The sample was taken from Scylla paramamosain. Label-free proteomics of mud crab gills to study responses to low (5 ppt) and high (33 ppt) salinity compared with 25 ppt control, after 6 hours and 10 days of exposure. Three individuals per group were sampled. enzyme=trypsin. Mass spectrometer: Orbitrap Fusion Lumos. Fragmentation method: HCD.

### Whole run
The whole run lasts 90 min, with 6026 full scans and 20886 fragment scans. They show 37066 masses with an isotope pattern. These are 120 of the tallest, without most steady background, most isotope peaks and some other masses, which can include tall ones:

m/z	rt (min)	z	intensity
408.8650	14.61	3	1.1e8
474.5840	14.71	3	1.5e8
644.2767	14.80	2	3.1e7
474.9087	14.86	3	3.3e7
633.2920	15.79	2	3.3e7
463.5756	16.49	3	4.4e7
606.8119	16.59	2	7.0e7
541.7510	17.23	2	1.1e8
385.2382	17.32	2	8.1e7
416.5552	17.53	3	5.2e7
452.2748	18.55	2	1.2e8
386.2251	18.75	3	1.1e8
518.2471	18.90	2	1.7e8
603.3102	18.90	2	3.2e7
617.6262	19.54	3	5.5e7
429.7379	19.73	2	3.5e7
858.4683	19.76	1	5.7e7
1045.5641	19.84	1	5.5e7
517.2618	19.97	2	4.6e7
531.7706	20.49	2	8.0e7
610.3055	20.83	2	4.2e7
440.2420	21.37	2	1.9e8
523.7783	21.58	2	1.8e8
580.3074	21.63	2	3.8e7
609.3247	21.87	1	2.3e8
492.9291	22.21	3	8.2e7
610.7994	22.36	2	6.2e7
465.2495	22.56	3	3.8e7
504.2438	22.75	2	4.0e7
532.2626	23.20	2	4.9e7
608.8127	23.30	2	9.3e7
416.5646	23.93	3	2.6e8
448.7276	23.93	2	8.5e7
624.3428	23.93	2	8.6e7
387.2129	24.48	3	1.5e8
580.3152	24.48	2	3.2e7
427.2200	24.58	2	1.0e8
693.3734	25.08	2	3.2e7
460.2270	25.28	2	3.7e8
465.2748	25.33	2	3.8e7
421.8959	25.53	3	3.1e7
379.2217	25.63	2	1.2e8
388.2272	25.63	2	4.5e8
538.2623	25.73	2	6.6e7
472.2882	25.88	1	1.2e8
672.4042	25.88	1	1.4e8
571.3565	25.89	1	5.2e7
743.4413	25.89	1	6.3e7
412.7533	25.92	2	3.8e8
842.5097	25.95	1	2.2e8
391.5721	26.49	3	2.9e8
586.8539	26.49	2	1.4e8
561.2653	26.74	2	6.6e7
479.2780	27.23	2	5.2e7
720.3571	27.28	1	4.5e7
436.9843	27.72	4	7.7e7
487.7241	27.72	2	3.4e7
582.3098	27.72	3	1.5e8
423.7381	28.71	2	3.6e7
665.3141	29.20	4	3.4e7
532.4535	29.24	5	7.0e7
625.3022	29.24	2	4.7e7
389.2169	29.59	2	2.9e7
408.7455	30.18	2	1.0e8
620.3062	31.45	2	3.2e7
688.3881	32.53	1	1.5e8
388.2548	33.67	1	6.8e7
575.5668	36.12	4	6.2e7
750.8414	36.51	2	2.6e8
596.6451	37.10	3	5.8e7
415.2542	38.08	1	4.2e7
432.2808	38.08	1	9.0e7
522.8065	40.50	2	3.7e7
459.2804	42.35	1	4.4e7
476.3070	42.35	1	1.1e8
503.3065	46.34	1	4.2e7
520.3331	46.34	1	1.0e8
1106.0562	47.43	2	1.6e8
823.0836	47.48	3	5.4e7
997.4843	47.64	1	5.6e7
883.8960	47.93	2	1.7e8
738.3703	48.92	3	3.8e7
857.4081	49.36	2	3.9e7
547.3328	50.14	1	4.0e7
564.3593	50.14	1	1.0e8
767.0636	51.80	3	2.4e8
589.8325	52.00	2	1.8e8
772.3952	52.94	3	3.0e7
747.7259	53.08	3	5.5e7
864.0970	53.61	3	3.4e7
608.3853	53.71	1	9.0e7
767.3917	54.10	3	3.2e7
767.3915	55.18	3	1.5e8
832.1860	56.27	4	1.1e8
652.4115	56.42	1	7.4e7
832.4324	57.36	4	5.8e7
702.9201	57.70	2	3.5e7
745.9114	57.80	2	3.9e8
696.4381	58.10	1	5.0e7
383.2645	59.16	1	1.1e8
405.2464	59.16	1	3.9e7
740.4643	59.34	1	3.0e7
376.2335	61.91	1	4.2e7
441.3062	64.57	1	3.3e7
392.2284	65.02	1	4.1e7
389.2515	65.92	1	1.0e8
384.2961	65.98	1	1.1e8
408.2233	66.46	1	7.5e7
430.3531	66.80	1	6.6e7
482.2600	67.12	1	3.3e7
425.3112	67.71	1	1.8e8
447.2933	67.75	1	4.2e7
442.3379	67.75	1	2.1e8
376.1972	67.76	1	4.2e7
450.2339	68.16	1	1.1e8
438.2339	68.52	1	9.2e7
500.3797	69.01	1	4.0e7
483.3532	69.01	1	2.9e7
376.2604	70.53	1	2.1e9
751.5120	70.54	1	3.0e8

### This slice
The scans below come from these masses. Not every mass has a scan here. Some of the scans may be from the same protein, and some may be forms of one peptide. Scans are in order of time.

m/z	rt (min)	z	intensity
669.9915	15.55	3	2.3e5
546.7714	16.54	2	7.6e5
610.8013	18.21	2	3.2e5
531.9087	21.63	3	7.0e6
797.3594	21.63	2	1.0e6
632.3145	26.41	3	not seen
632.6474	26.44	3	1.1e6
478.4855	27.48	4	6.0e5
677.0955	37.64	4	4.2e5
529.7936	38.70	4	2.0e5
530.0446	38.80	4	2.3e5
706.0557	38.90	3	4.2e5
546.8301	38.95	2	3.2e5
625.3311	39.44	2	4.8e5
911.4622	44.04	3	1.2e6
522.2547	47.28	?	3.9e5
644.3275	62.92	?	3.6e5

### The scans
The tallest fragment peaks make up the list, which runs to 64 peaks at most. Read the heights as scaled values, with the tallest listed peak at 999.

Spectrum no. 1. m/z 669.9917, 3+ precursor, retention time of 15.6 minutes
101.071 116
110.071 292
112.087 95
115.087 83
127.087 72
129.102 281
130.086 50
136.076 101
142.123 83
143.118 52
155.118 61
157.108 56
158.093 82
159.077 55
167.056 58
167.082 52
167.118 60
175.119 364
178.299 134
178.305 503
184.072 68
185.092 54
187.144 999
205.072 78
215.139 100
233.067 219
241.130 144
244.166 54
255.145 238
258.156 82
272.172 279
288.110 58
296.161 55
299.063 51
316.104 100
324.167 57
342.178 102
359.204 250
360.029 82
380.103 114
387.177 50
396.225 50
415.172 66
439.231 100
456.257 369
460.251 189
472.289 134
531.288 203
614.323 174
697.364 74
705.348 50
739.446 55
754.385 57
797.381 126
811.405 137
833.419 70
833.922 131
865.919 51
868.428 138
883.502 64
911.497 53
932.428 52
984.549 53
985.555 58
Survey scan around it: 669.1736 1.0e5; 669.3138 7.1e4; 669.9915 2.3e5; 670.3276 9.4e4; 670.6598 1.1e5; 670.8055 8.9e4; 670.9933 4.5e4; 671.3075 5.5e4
Peptide: TITRPPTSGTGGGM[Oxidation]M[Oxidation]ATSPR, probability 90%
Source protein: TOM1-like protein 2 (O3P69_014361, A0AAW0TAU5)
Peak annotations: {"112.087": "R-NH3 immonium", "157.108": "y1-H2O", "158.093": "y1-NH3", "159.077": "internal-GT", "167.082": "internal-SP-H2O", "175.119": "y1", "185.092": "internal-SP", "187.144": "a2", "215.139": "b2", "255.145": "y2-NH3", "258.156": "internal-TR", "272.172": "y2", "296.161": "internal-PPT", "342.178": "y3-NH3", "359.204": "y3", "460.251": "y4", "472.289": "b4", "531.288": "y5", "614.323": "y6-CH4SO", "883.502": "a9", "911.497": "b9", "932.428": "y10-CH4SO"}

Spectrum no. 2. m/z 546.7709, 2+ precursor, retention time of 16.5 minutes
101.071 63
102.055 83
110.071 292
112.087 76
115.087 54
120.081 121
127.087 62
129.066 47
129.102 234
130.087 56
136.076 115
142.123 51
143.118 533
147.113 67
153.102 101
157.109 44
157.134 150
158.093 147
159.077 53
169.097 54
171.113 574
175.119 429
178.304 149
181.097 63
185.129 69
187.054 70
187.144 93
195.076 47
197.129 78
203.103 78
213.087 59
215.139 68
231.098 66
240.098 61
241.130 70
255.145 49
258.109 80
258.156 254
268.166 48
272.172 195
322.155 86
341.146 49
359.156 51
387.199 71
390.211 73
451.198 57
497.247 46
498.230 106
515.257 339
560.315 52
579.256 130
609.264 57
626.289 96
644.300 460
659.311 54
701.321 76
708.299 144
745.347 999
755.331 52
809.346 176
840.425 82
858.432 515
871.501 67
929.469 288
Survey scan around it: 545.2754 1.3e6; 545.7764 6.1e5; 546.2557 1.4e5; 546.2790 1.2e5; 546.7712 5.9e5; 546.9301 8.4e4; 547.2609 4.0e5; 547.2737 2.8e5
Peptide: VALTEQEM[Oxidation]R, probability 99%
Source protein: Thymidine phosphorylase (O3P69_011185, A0AAW0ST83)
Peak annotations: {"101.071": "Q immonium", "102.055": "E immonium", "112.087": "R-NH3 immonium", "143.118": "a2", "153.102": "b2-H2O", "157.109": "y1-H2O", "158.093": "y1-NH3", "171.113": "b2", "175.119": "y1", "258.156": "y2-CH4SO", "322.155": "y2", "341.146": "internal-TEQ-H2O", "359.156": "internal-TEQ", "387.199": "y3-CH4SO", "451.198": "y3", "515.257": "y4-CH4SO", "579.256": "y4", "644.300": "y5-CH4SO", "708.299": "y5", "745.347": "y6-CH4SO", "809.346": "y6", "858.432": "y7-CH4SO", "929.469": "y8-CH4SO"}

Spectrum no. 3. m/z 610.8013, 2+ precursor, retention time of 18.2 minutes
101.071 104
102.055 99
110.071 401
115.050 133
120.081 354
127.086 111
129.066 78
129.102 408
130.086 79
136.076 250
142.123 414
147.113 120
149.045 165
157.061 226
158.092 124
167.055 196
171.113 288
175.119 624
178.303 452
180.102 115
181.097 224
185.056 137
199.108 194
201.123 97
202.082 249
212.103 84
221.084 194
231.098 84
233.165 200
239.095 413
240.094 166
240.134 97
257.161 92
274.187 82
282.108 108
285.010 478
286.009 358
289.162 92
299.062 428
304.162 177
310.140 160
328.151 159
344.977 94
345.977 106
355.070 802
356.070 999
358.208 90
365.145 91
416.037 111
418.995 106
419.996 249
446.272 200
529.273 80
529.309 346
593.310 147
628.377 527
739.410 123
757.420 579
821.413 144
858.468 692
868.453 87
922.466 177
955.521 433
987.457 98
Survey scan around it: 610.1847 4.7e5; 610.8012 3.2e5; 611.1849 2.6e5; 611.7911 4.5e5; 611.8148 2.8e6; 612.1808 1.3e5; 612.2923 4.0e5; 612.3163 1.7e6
Peptide: SNPTEVM[Oxidation]ATVR, probability 90%
Source protein: Tyrosinase copper-binding domain-containing protein (O3P69_015327, A0AAW0T3R8)
Peak annotations: {"102.055": "E immonium", "158.092": "y1-NH3", "175.119": "y1", "185.056": "b2-NH3", "202.082": "b2", "257.161": "y2-NH3", "274.187": "y2", "282.108": "b3-NH3", "358.208": "y3-NH3", "446.272": "y4", "529.309": "y5-CH4SO", "593.310": "y5", "628.377": "y6-CH4SO", "757.420": "y7-CH4SO", "821.413": "y7", "858.468": "y8-CH4SO", "922.466": "y8", "955.521": "y9-CH4SO"}

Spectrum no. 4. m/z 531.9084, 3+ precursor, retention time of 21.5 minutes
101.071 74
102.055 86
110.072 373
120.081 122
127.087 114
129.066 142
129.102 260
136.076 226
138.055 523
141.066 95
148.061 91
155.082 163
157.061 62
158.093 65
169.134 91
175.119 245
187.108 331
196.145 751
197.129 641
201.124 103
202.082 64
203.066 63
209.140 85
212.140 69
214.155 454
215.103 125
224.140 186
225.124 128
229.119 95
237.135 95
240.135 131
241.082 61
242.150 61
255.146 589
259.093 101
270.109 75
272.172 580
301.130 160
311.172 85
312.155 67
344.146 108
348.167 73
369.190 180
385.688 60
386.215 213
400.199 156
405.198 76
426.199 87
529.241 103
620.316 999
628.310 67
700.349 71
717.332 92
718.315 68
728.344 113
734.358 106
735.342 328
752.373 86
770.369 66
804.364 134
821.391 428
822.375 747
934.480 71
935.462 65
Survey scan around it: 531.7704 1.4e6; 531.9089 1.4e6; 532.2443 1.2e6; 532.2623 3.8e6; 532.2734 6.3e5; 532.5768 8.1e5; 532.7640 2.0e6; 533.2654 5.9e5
Peptide: AM[Oxidation]DVEVYHVEKEE, probability 90%
Source protein: Tyrosinase copper-binding domain-containing protein (O3P69_015327, A0AAW0T3R8)
Peak annotations: {"102.055": "E immonium", "110.072": "H immonium", "136.076": "Y immonium", "148.061": "y1", "155.082": "b2-CH4SO", "259.093": "y2-H2O", "270.109": "b3-CH4SO", "385.688": "y6(2+)", "405.198": "y3", "770.369": "y6"}
Apparently also in the isolation window: QLSNSFNPR, 2+, precursor 531.77. Ions: y1 175.119, b2 242.150, y2 272.172, y3 386.215, y5 620.316, y6 734.358, y7 821.391, y8 934.480

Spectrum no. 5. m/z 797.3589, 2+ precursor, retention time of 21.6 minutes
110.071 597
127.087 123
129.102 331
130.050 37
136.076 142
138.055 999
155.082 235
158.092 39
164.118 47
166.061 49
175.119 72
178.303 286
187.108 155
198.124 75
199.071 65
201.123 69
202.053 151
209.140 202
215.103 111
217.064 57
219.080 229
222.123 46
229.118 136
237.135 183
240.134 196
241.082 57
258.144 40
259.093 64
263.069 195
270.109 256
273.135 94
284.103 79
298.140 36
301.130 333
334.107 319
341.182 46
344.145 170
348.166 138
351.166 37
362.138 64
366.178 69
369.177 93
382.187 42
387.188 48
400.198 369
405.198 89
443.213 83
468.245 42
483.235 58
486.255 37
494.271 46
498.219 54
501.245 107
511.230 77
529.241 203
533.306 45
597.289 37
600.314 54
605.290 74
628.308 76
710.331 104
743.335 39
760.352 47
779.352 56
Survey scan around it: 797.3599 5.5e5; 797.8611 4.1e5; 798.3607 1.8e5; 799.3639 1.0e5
Peptide: AM[Oxidation]DVEVYHVEKEE, probability 90%
Source protein: Tyrosinase copper-binding domain-containing protein (O3P69_015327, A0AAW0T3R8)
Peak annotations: {"110.071": "H immonium", "130.050": "y1-H2O", "136.076": "Y immonium", "155.082": "b2-CH4SO", "219.080": "b2", "259.093": "y2-H2O", "270.109": "b3-CH4SO", "334.107": "b3", "369.177": "b4-CH4SO", "387.188": "y3-H2O", "405.198": "y3", "498.219": "b5-CH4SO", "597.289": "b6-CH4SO", "760.352": "b7-CH4SO"}

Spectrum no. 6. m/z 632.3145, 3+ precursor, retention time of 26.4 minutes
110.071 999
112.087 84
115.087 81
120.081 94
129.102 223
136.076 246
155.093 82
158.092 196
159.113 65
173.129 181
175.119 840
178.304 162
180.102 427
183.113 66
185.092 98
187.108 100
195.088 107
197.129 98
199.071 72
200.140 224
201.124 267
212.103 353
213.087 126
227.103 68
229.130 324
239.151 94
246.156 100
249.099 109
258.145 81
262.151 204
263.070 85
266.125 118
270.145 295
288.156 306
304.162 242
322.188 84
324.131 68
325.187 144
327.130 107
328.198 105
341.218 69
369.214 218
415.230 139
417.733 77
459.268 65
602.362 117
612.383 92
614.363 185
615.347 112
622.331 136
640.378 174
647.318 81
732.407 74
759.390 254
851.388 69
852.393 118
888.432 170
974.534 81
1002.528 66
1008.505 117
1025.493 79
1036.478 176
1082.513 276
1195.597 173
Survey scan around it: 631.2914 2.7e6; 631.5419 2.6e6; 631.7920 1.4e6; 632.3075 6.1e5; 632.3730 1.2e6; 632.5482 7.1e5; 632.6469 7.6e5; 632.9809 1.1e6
Peptide: IM[Oxidation]DPNIIGHEHYNVAR, probability 99%
Source protein: ATP synthase subunit beta (O3P69_008867, A0AAW0TPS3)
Peak annotations: {"110.071": "H immonium", "112.087": "R-NH3 immonium", "136.076": "Y immonium", "158.092": "y1-NH3", "175.119": "y1", "197.129": "b2-CH4SO", "229.130": "y2-NH3", "246.156": "y2", "324.131": "internal-GHE", "325.187": "internal-PNI", "327.130": "internal-DPN", "328.198": "y3-NH3", "341.218": "internal-NII", "459.268": "y4", "622.331": "y5", "759.390": "y6", "852.393": "b15-NH3(2+)", "888.432": "y7", "1025.493": "y8", "1082.513": "y9", "1195.597": "y10"}

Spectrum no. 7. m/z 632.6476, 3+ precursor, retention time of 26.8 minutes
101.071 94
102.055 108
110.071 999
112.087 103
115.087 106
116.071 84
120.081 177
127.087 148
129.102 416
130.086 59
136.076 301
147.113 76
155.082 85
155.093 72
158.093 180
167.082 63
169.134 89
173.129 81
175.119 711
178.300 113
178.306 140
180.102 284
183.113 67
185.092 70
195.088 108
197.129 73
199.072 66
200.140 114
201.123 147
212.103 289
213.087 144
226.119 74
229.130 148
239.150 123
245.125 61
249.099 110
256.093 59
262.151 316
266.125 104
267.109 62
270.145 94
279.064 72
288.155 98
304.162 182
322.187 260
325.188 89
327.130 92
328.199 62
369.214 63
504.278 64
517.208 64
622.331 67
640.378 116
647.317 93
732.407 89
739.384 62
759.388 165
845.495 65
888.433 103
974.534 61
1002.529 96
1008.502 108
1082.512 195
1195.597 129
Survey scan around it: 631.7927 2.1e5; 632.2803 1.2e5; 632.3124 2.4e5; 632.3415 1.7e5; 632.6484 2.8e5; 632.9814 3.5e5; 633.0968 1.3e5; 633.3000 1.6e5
Peptide: IM[Oxidation]DPNIIGHEHYNVAR picked at isotope +1, probability 70% or IMDP[Oxidation]NIIGHEHYNVAR picked at isotope +1, probability 20%
Source protein: ATP synthase subunit beta (O3P69_008867, A0AAW0TPS3)
Peak annotations under the best match: {"102.055": "E immonium", "110.071": "H immonium", "112.087": "R-NH3 immonium", "136.076": "Y immonium", "158.093": "y1-NH3", "175.119": "y1", "197.129": "b2-CH4SO", "229.130": "y2-NH3", "325.188": "internal-PNI", "327.130": "internal-DPN", "328.199": "y3-NH3", "622.331": "y5", "759.388": "y6", "888.433": "y7", "1082.512": "y9", "1195.597": "y10"}

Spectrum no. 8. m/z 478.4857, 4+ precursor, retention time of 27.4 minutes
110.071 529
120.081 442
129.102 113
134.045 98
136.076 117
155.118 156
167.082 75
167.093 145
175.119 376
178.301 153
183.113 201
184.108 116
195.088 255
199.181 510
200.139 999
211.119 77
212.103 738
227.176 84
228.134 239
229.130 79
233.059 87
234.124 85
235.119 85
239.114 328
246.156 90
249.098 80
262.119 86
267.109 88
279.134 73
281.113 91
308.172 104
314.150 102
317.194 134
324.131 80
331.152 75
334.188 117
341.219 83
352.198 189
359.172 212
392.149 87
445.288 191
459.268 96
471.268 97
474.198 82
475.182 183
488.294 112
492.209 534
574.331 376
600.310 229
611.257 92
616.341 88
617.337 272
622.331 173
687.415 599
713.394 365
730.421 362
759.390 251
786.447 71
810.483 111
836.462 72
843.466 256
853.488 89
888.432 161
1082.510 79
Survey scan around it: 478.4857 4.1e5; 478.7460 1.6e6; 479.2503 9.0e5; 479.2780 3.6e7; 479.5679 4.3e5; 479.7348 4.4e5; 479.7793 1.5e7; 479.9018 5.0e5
Against scan 6, the neutral mass is about 15.99 Da heavier. Shared peaks include that scan's y1, y2, y4, y5, y6, y7 and y9.
Peptide: IM[Dioxidation]DPNIIGHEHYNVAR, probability 70% or something unlisted, probability 30%
Source protein: ATP synthase subunit beta (O3P69_008867, A0AAW0TPS3), if the peptide is right
Peak annotations: {"110.071": "H immonium", "136.076": "Y immonium", "175.119": "y1", "229.130": "y2-NH3", "246.156": "y2", "392.149": "b3", "459.268": "y4", "622.331": "y5", "759.390": "y6", "888.432": "y7", "1082.510": "y9"}

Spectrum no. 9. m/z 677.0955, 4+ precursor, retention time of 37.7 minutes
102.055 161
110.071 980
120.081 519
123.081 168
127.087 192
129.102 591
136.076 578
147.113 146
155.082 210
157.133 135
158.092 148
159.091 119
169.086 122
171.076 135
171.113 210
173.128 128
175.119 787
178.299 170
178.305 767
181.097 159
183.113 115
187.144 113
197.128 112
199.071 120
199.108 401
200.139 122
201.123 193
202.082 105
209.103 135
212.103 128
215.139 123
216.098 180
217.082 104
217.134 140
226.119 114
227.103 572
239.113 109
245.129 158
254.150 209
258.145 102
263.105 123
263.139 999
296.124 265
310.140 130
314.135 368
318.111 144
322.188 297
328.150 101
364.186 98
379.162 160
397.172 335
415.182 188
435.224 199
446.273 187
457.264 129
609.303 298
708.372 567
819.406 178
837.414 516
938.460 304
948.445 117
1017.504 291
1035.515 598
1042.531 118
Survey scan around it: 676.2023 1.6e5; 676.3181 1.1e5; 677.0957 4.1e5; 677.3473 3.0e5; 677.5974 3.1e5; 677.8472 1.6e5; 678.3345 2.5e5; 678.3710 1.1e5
Peptide: LAHKDFTATGVITNSNPTEVM[Dioxidation]ATVR, probability 40% or something unlisted, probability 60%
Source protein: Tyrosinase copper-binding domain-containing protein (O3P69_015327, A0AAW0T3R8), if the peptide is right
Peak annotations: {"102.055": "E immonium", "110.071": "H immonium", "120.081": "F immonium", "157.133": "a2", "158.092": "y1-NH3", "175.119": "y1", "217.134": "b4-NH3(2+)", "258.145": "internal-TGV", "310.140": "internal-PTE-H2O", "322.188": "b3", "328.150": "internal-PTE", "446.273": "y4", "609.303": "y5", "708.372": "y6", "819.406": "y7-H2O", "837.414": "y7", "938.460": "y8", "1017.504": "y9-H2O", "1035.515": "y9", "1042.531": "b10"}

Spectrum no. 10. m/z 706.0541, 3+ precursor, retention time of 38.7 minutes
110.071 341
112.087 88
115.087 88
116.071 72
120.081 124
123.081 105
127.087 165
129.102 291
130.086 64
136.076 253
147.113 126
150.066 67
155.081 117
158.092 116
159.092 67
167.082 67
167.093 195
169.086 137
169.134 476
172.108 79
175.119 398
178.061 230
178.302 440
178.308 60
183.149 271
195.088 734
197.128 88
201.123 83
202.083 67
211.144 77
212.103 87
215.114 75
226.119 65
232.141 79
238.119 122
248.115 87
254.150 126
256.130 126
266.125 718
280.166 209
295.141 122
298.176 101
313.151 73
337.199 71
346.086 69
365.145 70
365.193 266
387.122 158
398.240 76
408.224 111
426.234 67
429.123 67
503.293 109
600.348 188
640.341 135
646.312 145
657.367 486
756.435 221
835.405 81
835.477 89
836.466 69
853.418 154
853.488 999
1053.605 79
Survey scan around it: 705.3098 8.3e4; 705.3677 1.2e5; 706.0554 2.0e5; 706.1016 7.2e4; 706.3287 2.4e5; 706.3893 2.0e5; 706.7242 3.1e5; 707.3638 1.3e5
Peptide: GHAVKDTGSPISIPVGPGTLGR, probability 99%
Source protein: ATP synthase subunit beta (O3P69_008867, A0AAW0TPS3)
Peak annotations: {"110.071": "H immonium", "112.087": "R-NH3 immonium", "127.087": "internal-GP-CO", "155.081": "internal-GP", "158.092": "y1-NH3", "167.093": "a2", "169.134": "internal-PV-CO", "175.119": "y1", "183.149": "internal-PI-CO", "195.088": "b2", "197.128": "internal-PV", "201.123": "internal-IS", "211.144": "internal-PI", "212.103": "internal-GPG", "215.114": "y2-NH3", "232.141": "y2", "238.119": "internal-PGT-H2O", "248.115": "b3-H2O", "254.150": "internal-PVG", "256.130": "internal-PGT", "266.125": "b3", "280.166": "internal-SPI-H2O", "298.176": "internal-SPI", "313.151": "internal-GPGT", "337.199": "a4", "365.193": "b4", "408.224": "internal-PVGPG", "426.234": "internal-PGTLG", "503.293": "y5", "600.348": "y6", "640.341": "y7-NH3", "657.367": "y7", "756.435": "y8", "835.405": "b9-H2O", "835.477": "y9-H2O", "836.466": "y9-NH3", "853.418": "b9", "853.488": "y9", "1053.605": "y11"}

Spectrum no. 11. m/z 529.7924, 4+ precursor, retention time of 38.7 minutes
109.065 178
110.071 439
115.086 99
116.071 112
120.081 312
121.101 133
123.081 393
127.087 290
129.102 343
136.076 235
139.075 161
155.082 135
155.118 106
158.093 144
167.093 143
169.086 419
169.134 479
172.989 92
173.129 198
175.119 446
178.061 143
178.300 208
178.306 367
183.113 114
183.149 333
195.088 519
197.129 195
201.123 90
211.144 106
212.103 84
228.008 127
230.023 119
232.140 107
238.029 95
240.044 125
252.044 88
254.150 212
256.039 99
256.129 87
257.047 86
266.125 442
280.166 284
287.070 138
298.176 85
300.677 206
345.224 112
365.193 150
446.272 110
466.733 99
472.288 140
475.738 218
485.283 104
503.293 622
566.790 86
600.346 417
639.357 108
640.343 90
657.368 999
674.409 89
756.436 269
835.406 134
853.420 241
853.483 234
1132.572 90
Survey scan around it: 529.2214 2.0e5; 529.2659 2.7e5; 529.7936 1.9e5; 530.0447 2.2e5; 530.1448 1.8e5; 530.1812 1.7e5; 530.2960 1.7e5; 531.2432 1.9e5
The same neutral mass as scan 10, at another charge and at about the same time. Shared peaks include scan 10's b9, y1, y2, y5, y6, y7, y8 and y9.
Peptide: GHAVKDTGSPISIPVGPGTLGR, probability 99%
Source protein: ATP synthase subunit beta (O3P69_008867, A0AAW0TPS3)
Peak annotations: {"110.071": "H immonium", "127.087": "internal-GP-CO", "155.082": "internal-GP", "158.093": "y1-NH3", "167.093": "a2", "169.134": "internal-PV-CO", "173.129": "internal-IS-CO", "175.119": "y1", "183.113": "internal-IS-H2O", "183.149": "internal-PI-CO", "195.088": "b2", "197.129": "internal-PV", "201.123": "internal-IS", "211.144": "internal-PI", "212.103": "internal-GPG", "232.140": "y2", "254.150": "internal-PVG", "256.129": "internal-PGT", "266.125": "b3", "280.166": "internal-SPI-H2O", "298.176": "internal-SPI", "300.677": "y6(2+)", "345.224": "y3", "365.193": "b4", "446.272": "y4", "466.733": "b10-H2O(2+)", "475.738": "b10(2+)", "485.283": "y5-H2O", "503.293": "y5", "566.790": "b12-H2O(2+)", "600.346": "y6", "639.357": "y7-H2O", "640.343": "y7-NH3", "657.368": "y7", "756.436": "y8", "835.406": "b9-H2O", "853.420": "b9", "853.483": "y9", "1132.572": "b12-H2O"}

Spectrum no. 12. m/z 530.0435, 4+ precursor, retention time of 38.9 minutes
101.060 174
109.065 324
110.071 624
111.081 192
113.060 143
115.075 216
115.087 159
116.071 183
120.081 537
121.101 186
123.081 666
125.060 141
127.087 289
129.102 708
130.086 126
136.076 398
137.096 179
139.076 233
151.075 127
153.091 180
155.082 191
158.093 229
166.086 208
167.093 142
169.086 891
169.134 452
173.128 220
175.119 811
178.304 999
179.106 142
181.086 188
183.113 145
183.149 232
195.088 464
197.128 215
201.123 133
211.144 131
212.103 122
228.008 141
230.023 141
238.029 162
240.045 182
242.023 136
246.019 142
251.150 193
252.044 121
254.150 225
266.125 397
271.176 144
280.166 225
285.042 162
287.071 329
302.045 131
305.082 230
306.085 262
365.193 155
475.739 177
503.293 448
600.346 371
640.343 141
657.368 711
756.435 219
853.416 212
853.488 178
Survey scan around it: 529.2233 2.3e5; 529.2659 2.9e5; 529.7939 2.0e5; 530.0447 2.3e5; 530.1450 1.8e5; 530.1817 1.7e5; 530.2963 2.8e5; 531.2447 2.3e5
Peptide: GHAVKDTGSPISIPVGPGTLGR picked at isotope +1, probability 99%
Source protein: ATP synthase subunit beta (O3P69_008867, A0AAW0TPS3)
Peak annotations: {"110.071": "H immonium", "158.093": "y1-NH3", "167.093": "a2", "175.119": "y1", "195.088": "b2", "212.103": "internal-GPG", "254.150": "internal-PVG", "266.125": "b3", "365.193": "b4", "475.739": "b10(2+)", "503.293": "y5", "600.346": "y6", "640.343": "y7-NH3", "657.368": "y7", "756.435": "y8", "853.416": "b9", "853.488": "y9"}

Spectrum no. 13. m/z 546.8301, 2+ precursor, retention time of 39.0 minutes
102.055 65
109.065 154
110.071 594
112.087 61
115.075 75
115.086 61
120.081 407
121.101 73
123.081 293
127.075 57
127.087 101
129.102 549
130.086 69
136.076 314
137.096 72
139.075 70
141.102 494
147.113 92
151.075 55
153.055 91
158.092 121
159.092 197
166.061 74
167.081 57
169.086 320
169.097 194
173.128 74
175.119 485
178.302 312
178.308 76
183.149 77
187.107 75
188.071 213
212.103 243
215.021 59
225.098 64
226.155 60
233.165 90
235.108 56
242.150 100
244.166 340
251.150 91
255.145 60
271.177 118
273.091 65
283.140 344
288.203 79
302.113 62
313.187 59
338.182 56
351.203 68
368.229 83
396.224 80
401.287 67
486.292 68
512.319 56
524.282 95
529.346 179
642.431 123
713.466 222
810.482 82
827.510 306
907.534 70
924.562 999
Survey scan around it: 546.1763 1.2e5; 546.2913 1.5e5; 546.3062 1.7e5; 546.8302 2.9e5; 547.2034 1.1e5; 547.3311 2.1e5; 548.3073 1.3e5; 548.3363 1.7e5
Peptide: APPNAIQILR, probability 99%
Source protein: CLIP domain-containing serine protease (O3P69_001712, A0AAW0V0G3)
Peak annotations: {"112.087": "R-NH3 immonium", "141.102": "a2", "158.092": "y1-NH3", "169.097": "b2", "175.119": "y1", "271.177": "y2-NH3", "283.140": "internal-PNA", "288.203": "y2", "313.187": "internal-AIQ", "396.224": "internal-PNAI", "401.287": "y3", "512.319": "y4-NH3", "524.282": "internal-PNAIQ", "529.346": "y4", "642.431": "y5", "713.466": "y6", "810.482": "y7-NH3", "827.510": "y7", "907.534": "y8-NH3", "924.562": "y8"}

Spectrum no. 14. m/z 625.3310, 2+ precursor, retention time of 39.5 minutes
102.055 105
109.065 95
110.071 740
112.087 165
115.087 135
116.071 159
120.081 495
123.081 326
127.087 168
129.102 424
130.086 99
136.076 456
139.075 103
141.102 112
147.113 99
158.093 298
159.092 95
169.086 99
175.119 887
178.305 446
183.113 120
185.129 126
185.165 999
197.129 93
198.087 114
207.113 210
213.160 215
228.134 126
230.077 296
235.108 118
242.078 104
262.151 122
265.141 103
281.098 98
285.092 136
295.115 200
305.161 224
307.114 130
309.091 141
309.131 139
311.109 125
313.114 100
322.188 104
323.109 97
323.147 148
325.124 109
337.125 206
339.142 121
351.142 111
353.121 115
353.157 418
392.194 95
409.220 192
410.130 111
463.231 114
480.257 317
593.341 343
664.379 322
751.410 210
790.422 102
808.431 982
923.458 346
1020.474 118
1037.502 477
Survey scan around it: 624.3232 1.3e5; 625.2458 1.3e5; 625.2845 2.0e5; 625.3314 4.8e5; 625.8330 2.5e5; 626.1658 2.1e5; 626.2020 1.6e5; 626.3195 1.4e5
Peptide: VLNDGSALASFR, probability 99%
Source protein: Thymidine phosphorylase (O3P69_011185, A0AAW0ST83)
Peak annotations: {"112.087": "R-NH3 immonium", "120.081": "F immonium", "158.093": "y1-NH3", "175.119": "y1", "185.129": "internal-AL", "185.165": "a2", "207.113": "internal-SF-CO", "213.160": "b2", "228.134": "internal-LN", "230.077": "internal-ND", "235.108": "internal-SF", "305.161": "y2-NH3", "322.188": "y2", "392.194": "y3-NH3", "409.220": "y3", "463.231": "y4-NH3", "480.257": "y4", "593.341": "y5", "664.379": "y6", "751.410": "y7", "790.422": "y8-H2O", "808.431": "y8", "923.458": "y9", "1020.474": "y10-NH3", "1037.502": "y10"}

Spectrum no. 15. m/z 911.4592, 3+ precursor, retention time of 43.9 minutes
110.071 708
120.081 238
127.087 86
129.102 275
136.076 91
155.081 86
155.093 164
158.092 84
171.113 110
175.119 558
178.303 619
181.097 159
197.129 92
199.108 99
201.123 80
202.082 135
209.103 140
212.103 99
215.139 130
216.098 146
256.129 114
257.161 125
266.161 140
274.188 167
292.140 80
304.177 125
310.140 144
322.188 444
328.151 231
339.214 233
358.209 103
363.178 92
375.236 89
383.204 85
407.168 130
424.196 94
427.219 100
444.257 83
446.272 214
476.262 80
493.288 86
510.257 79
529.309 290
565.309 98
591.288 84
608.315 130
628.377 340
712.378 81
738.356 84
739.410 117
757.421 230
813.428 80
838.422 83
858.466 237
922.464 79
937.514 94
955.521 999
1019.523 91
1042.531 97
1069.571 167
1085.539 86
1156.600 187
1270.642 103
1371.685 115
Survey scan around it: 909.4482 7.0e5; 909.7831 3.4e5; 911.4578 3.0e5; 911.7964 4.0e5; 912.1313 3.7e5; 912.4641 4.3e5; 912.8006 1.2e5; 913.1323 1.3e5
Peptide: LAHK[Carbamyl]DFTATGVITNSNPTEVM[Oxidation]ATVR, probability 35% or something unlisted, probability 65%
Source protein: Tyrosinase copper-binding domain-containing protein (O3P69_015327, A0AAW0T3R8), if the peptide is right
Peak annotations: {"110.071": "H immonium", "120.081": "F immonium", "158.092": "y1-NH3", "175.119": "y1", "257.161": "y2-NH3", "274.188": "y2", "304.177": "b3-H2O", "310.140": "internal-PTE-H2O", "322.188": "b3", "328.151": "internal-PTE", "358.209": "y3-NH3", "375.236": "y3", "424.196": "internal-HK[Carbamyl]D", "427.219": "internal-PTEV", "446.272": "y4", "476.262": "b4-NH3", "493.288": "b4", "529.309": "y5-CH4SO", "591.288": "b5-NH3", "608.315": "b5", "628.377": "y6-CH4SO", "738.356": "b6-NH3", "757.421": "y7-CH4SO", "838.422": "b7-H2O", "858.466": "y8-CH4SO", "922.464": "y8", "955.521": "y9-CH4SO", "1019.523": "y9", "1069.571": "y10-CH4SO", "1085.539": "b10", "1156.600": "y11-CH4SO", "1270.642": "y12-CH4SO", "1371.685": "y13-CH4SO"}

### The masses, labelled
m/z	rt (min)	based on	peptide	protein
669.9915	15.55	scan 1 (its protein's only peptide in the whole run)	TITRPPTSGTGGGM[Oxidation]M[Oxidation]ATSPR	TOM1-like protein 2 (A0AAW0TAU5) (rests on one peptide)
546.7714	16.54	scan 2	VALTEQEM[Oxidation]R	Thymidine phosphorylase (A0AAW0ST83)
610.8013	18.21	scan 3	SNPTEVM[Oxidation]ATVR	Tyrosinase copper-binding domain-containing protein (A0AAW0T3R8)
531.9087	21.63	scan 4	AM[Oxidation]DVEVYHVEKEE	Tyrosinase copper-binding domain-containing protein (A0AAW0T3R8)
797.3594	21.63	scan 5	AM[Oxidation]DVEVYHVEKEE	Tyrosinase copper-binding domain-containing protein (A0AAW0T3R8)
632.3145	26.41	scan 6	IM[Oxidation]DPNIIGHEHYNVAR	ATP synthase subunit beta (A0AAW0TPS3)
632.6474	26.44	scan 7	IM[Oxidation]DPNIIGHEHYNVAR picked at isotope +1 (site uncertain)	ATP synthase subunit beta (A0AAW0TPS3)
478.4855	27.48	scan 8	IM[Dioxidation]DPNIIGHEHYNVAR (uncertain)	ATP synthase subunit beta (A0AAW0TPS3), if the peptide is right
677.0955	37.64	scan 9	LAHKDFTATGVITNSNPTEVM[Dioxidation]ATVR (only a guess)	Tyrosinase copper-binding domain-containing protein (A0AAW0T3R8), if the peptide is right
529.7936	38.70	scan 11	GHAVKDTGSPISIPVGPGTLGR	ATP synthase subunit beta (A0AAW0TPS3)
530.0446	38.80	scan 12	GHAVKDTGSPISIPVGPGTLGR picked at isotope +1	ATP synthase subunit beta (A0AAW0TPS3)
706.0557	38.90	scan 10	GHAVKDTGSPISIPVGPGTLGR	ATP synthase subunit beta (A0AAW0TPS3)
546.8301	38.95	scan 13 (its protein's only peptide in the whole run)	APPNAIQILR	CLIP domain-containing serine protease (A0AAW0V0G3) (rests on one peptide)
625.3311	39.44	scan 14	VLNDGSALASFR	Thymidine phosphorylase (A0AAW0ST83)
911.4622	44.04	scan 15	LAHK[Carbamyl]DFTATGVITNSNPTEVM[Oxidation]ATVR (only a guess)	Tyrosinase copper-binding domain-containing protein (A0AAW0T3R8), if the peptide is right
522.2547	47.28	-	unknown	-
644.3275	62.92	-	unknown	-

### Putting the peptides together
- Scans 2 and 14: 2 peptides of Thymidine phosphorylase (O3P69_011185, A0AAW0ST83). These scans cover residues 144-152 and 311-322 of its 453 residues.
- Scans 3, 4 and 5: 2 peptides of Tyrosinase copper-binding domain-containing protein (O3P69_015327, A0AAW0T3R8). These scans cover residues 492-502 and 665-677 of its 677 residues. Scans 9 and 15 may belong here too.
- Scans 6, 7, 10, 11 and 12: 2 peptides of ATP synthase subunit beta (O3P69_008867, A0AAW0TPS3). These scans cover residues 119-140 and 404-419 of its 525 residues. Scan 8 may belong here too.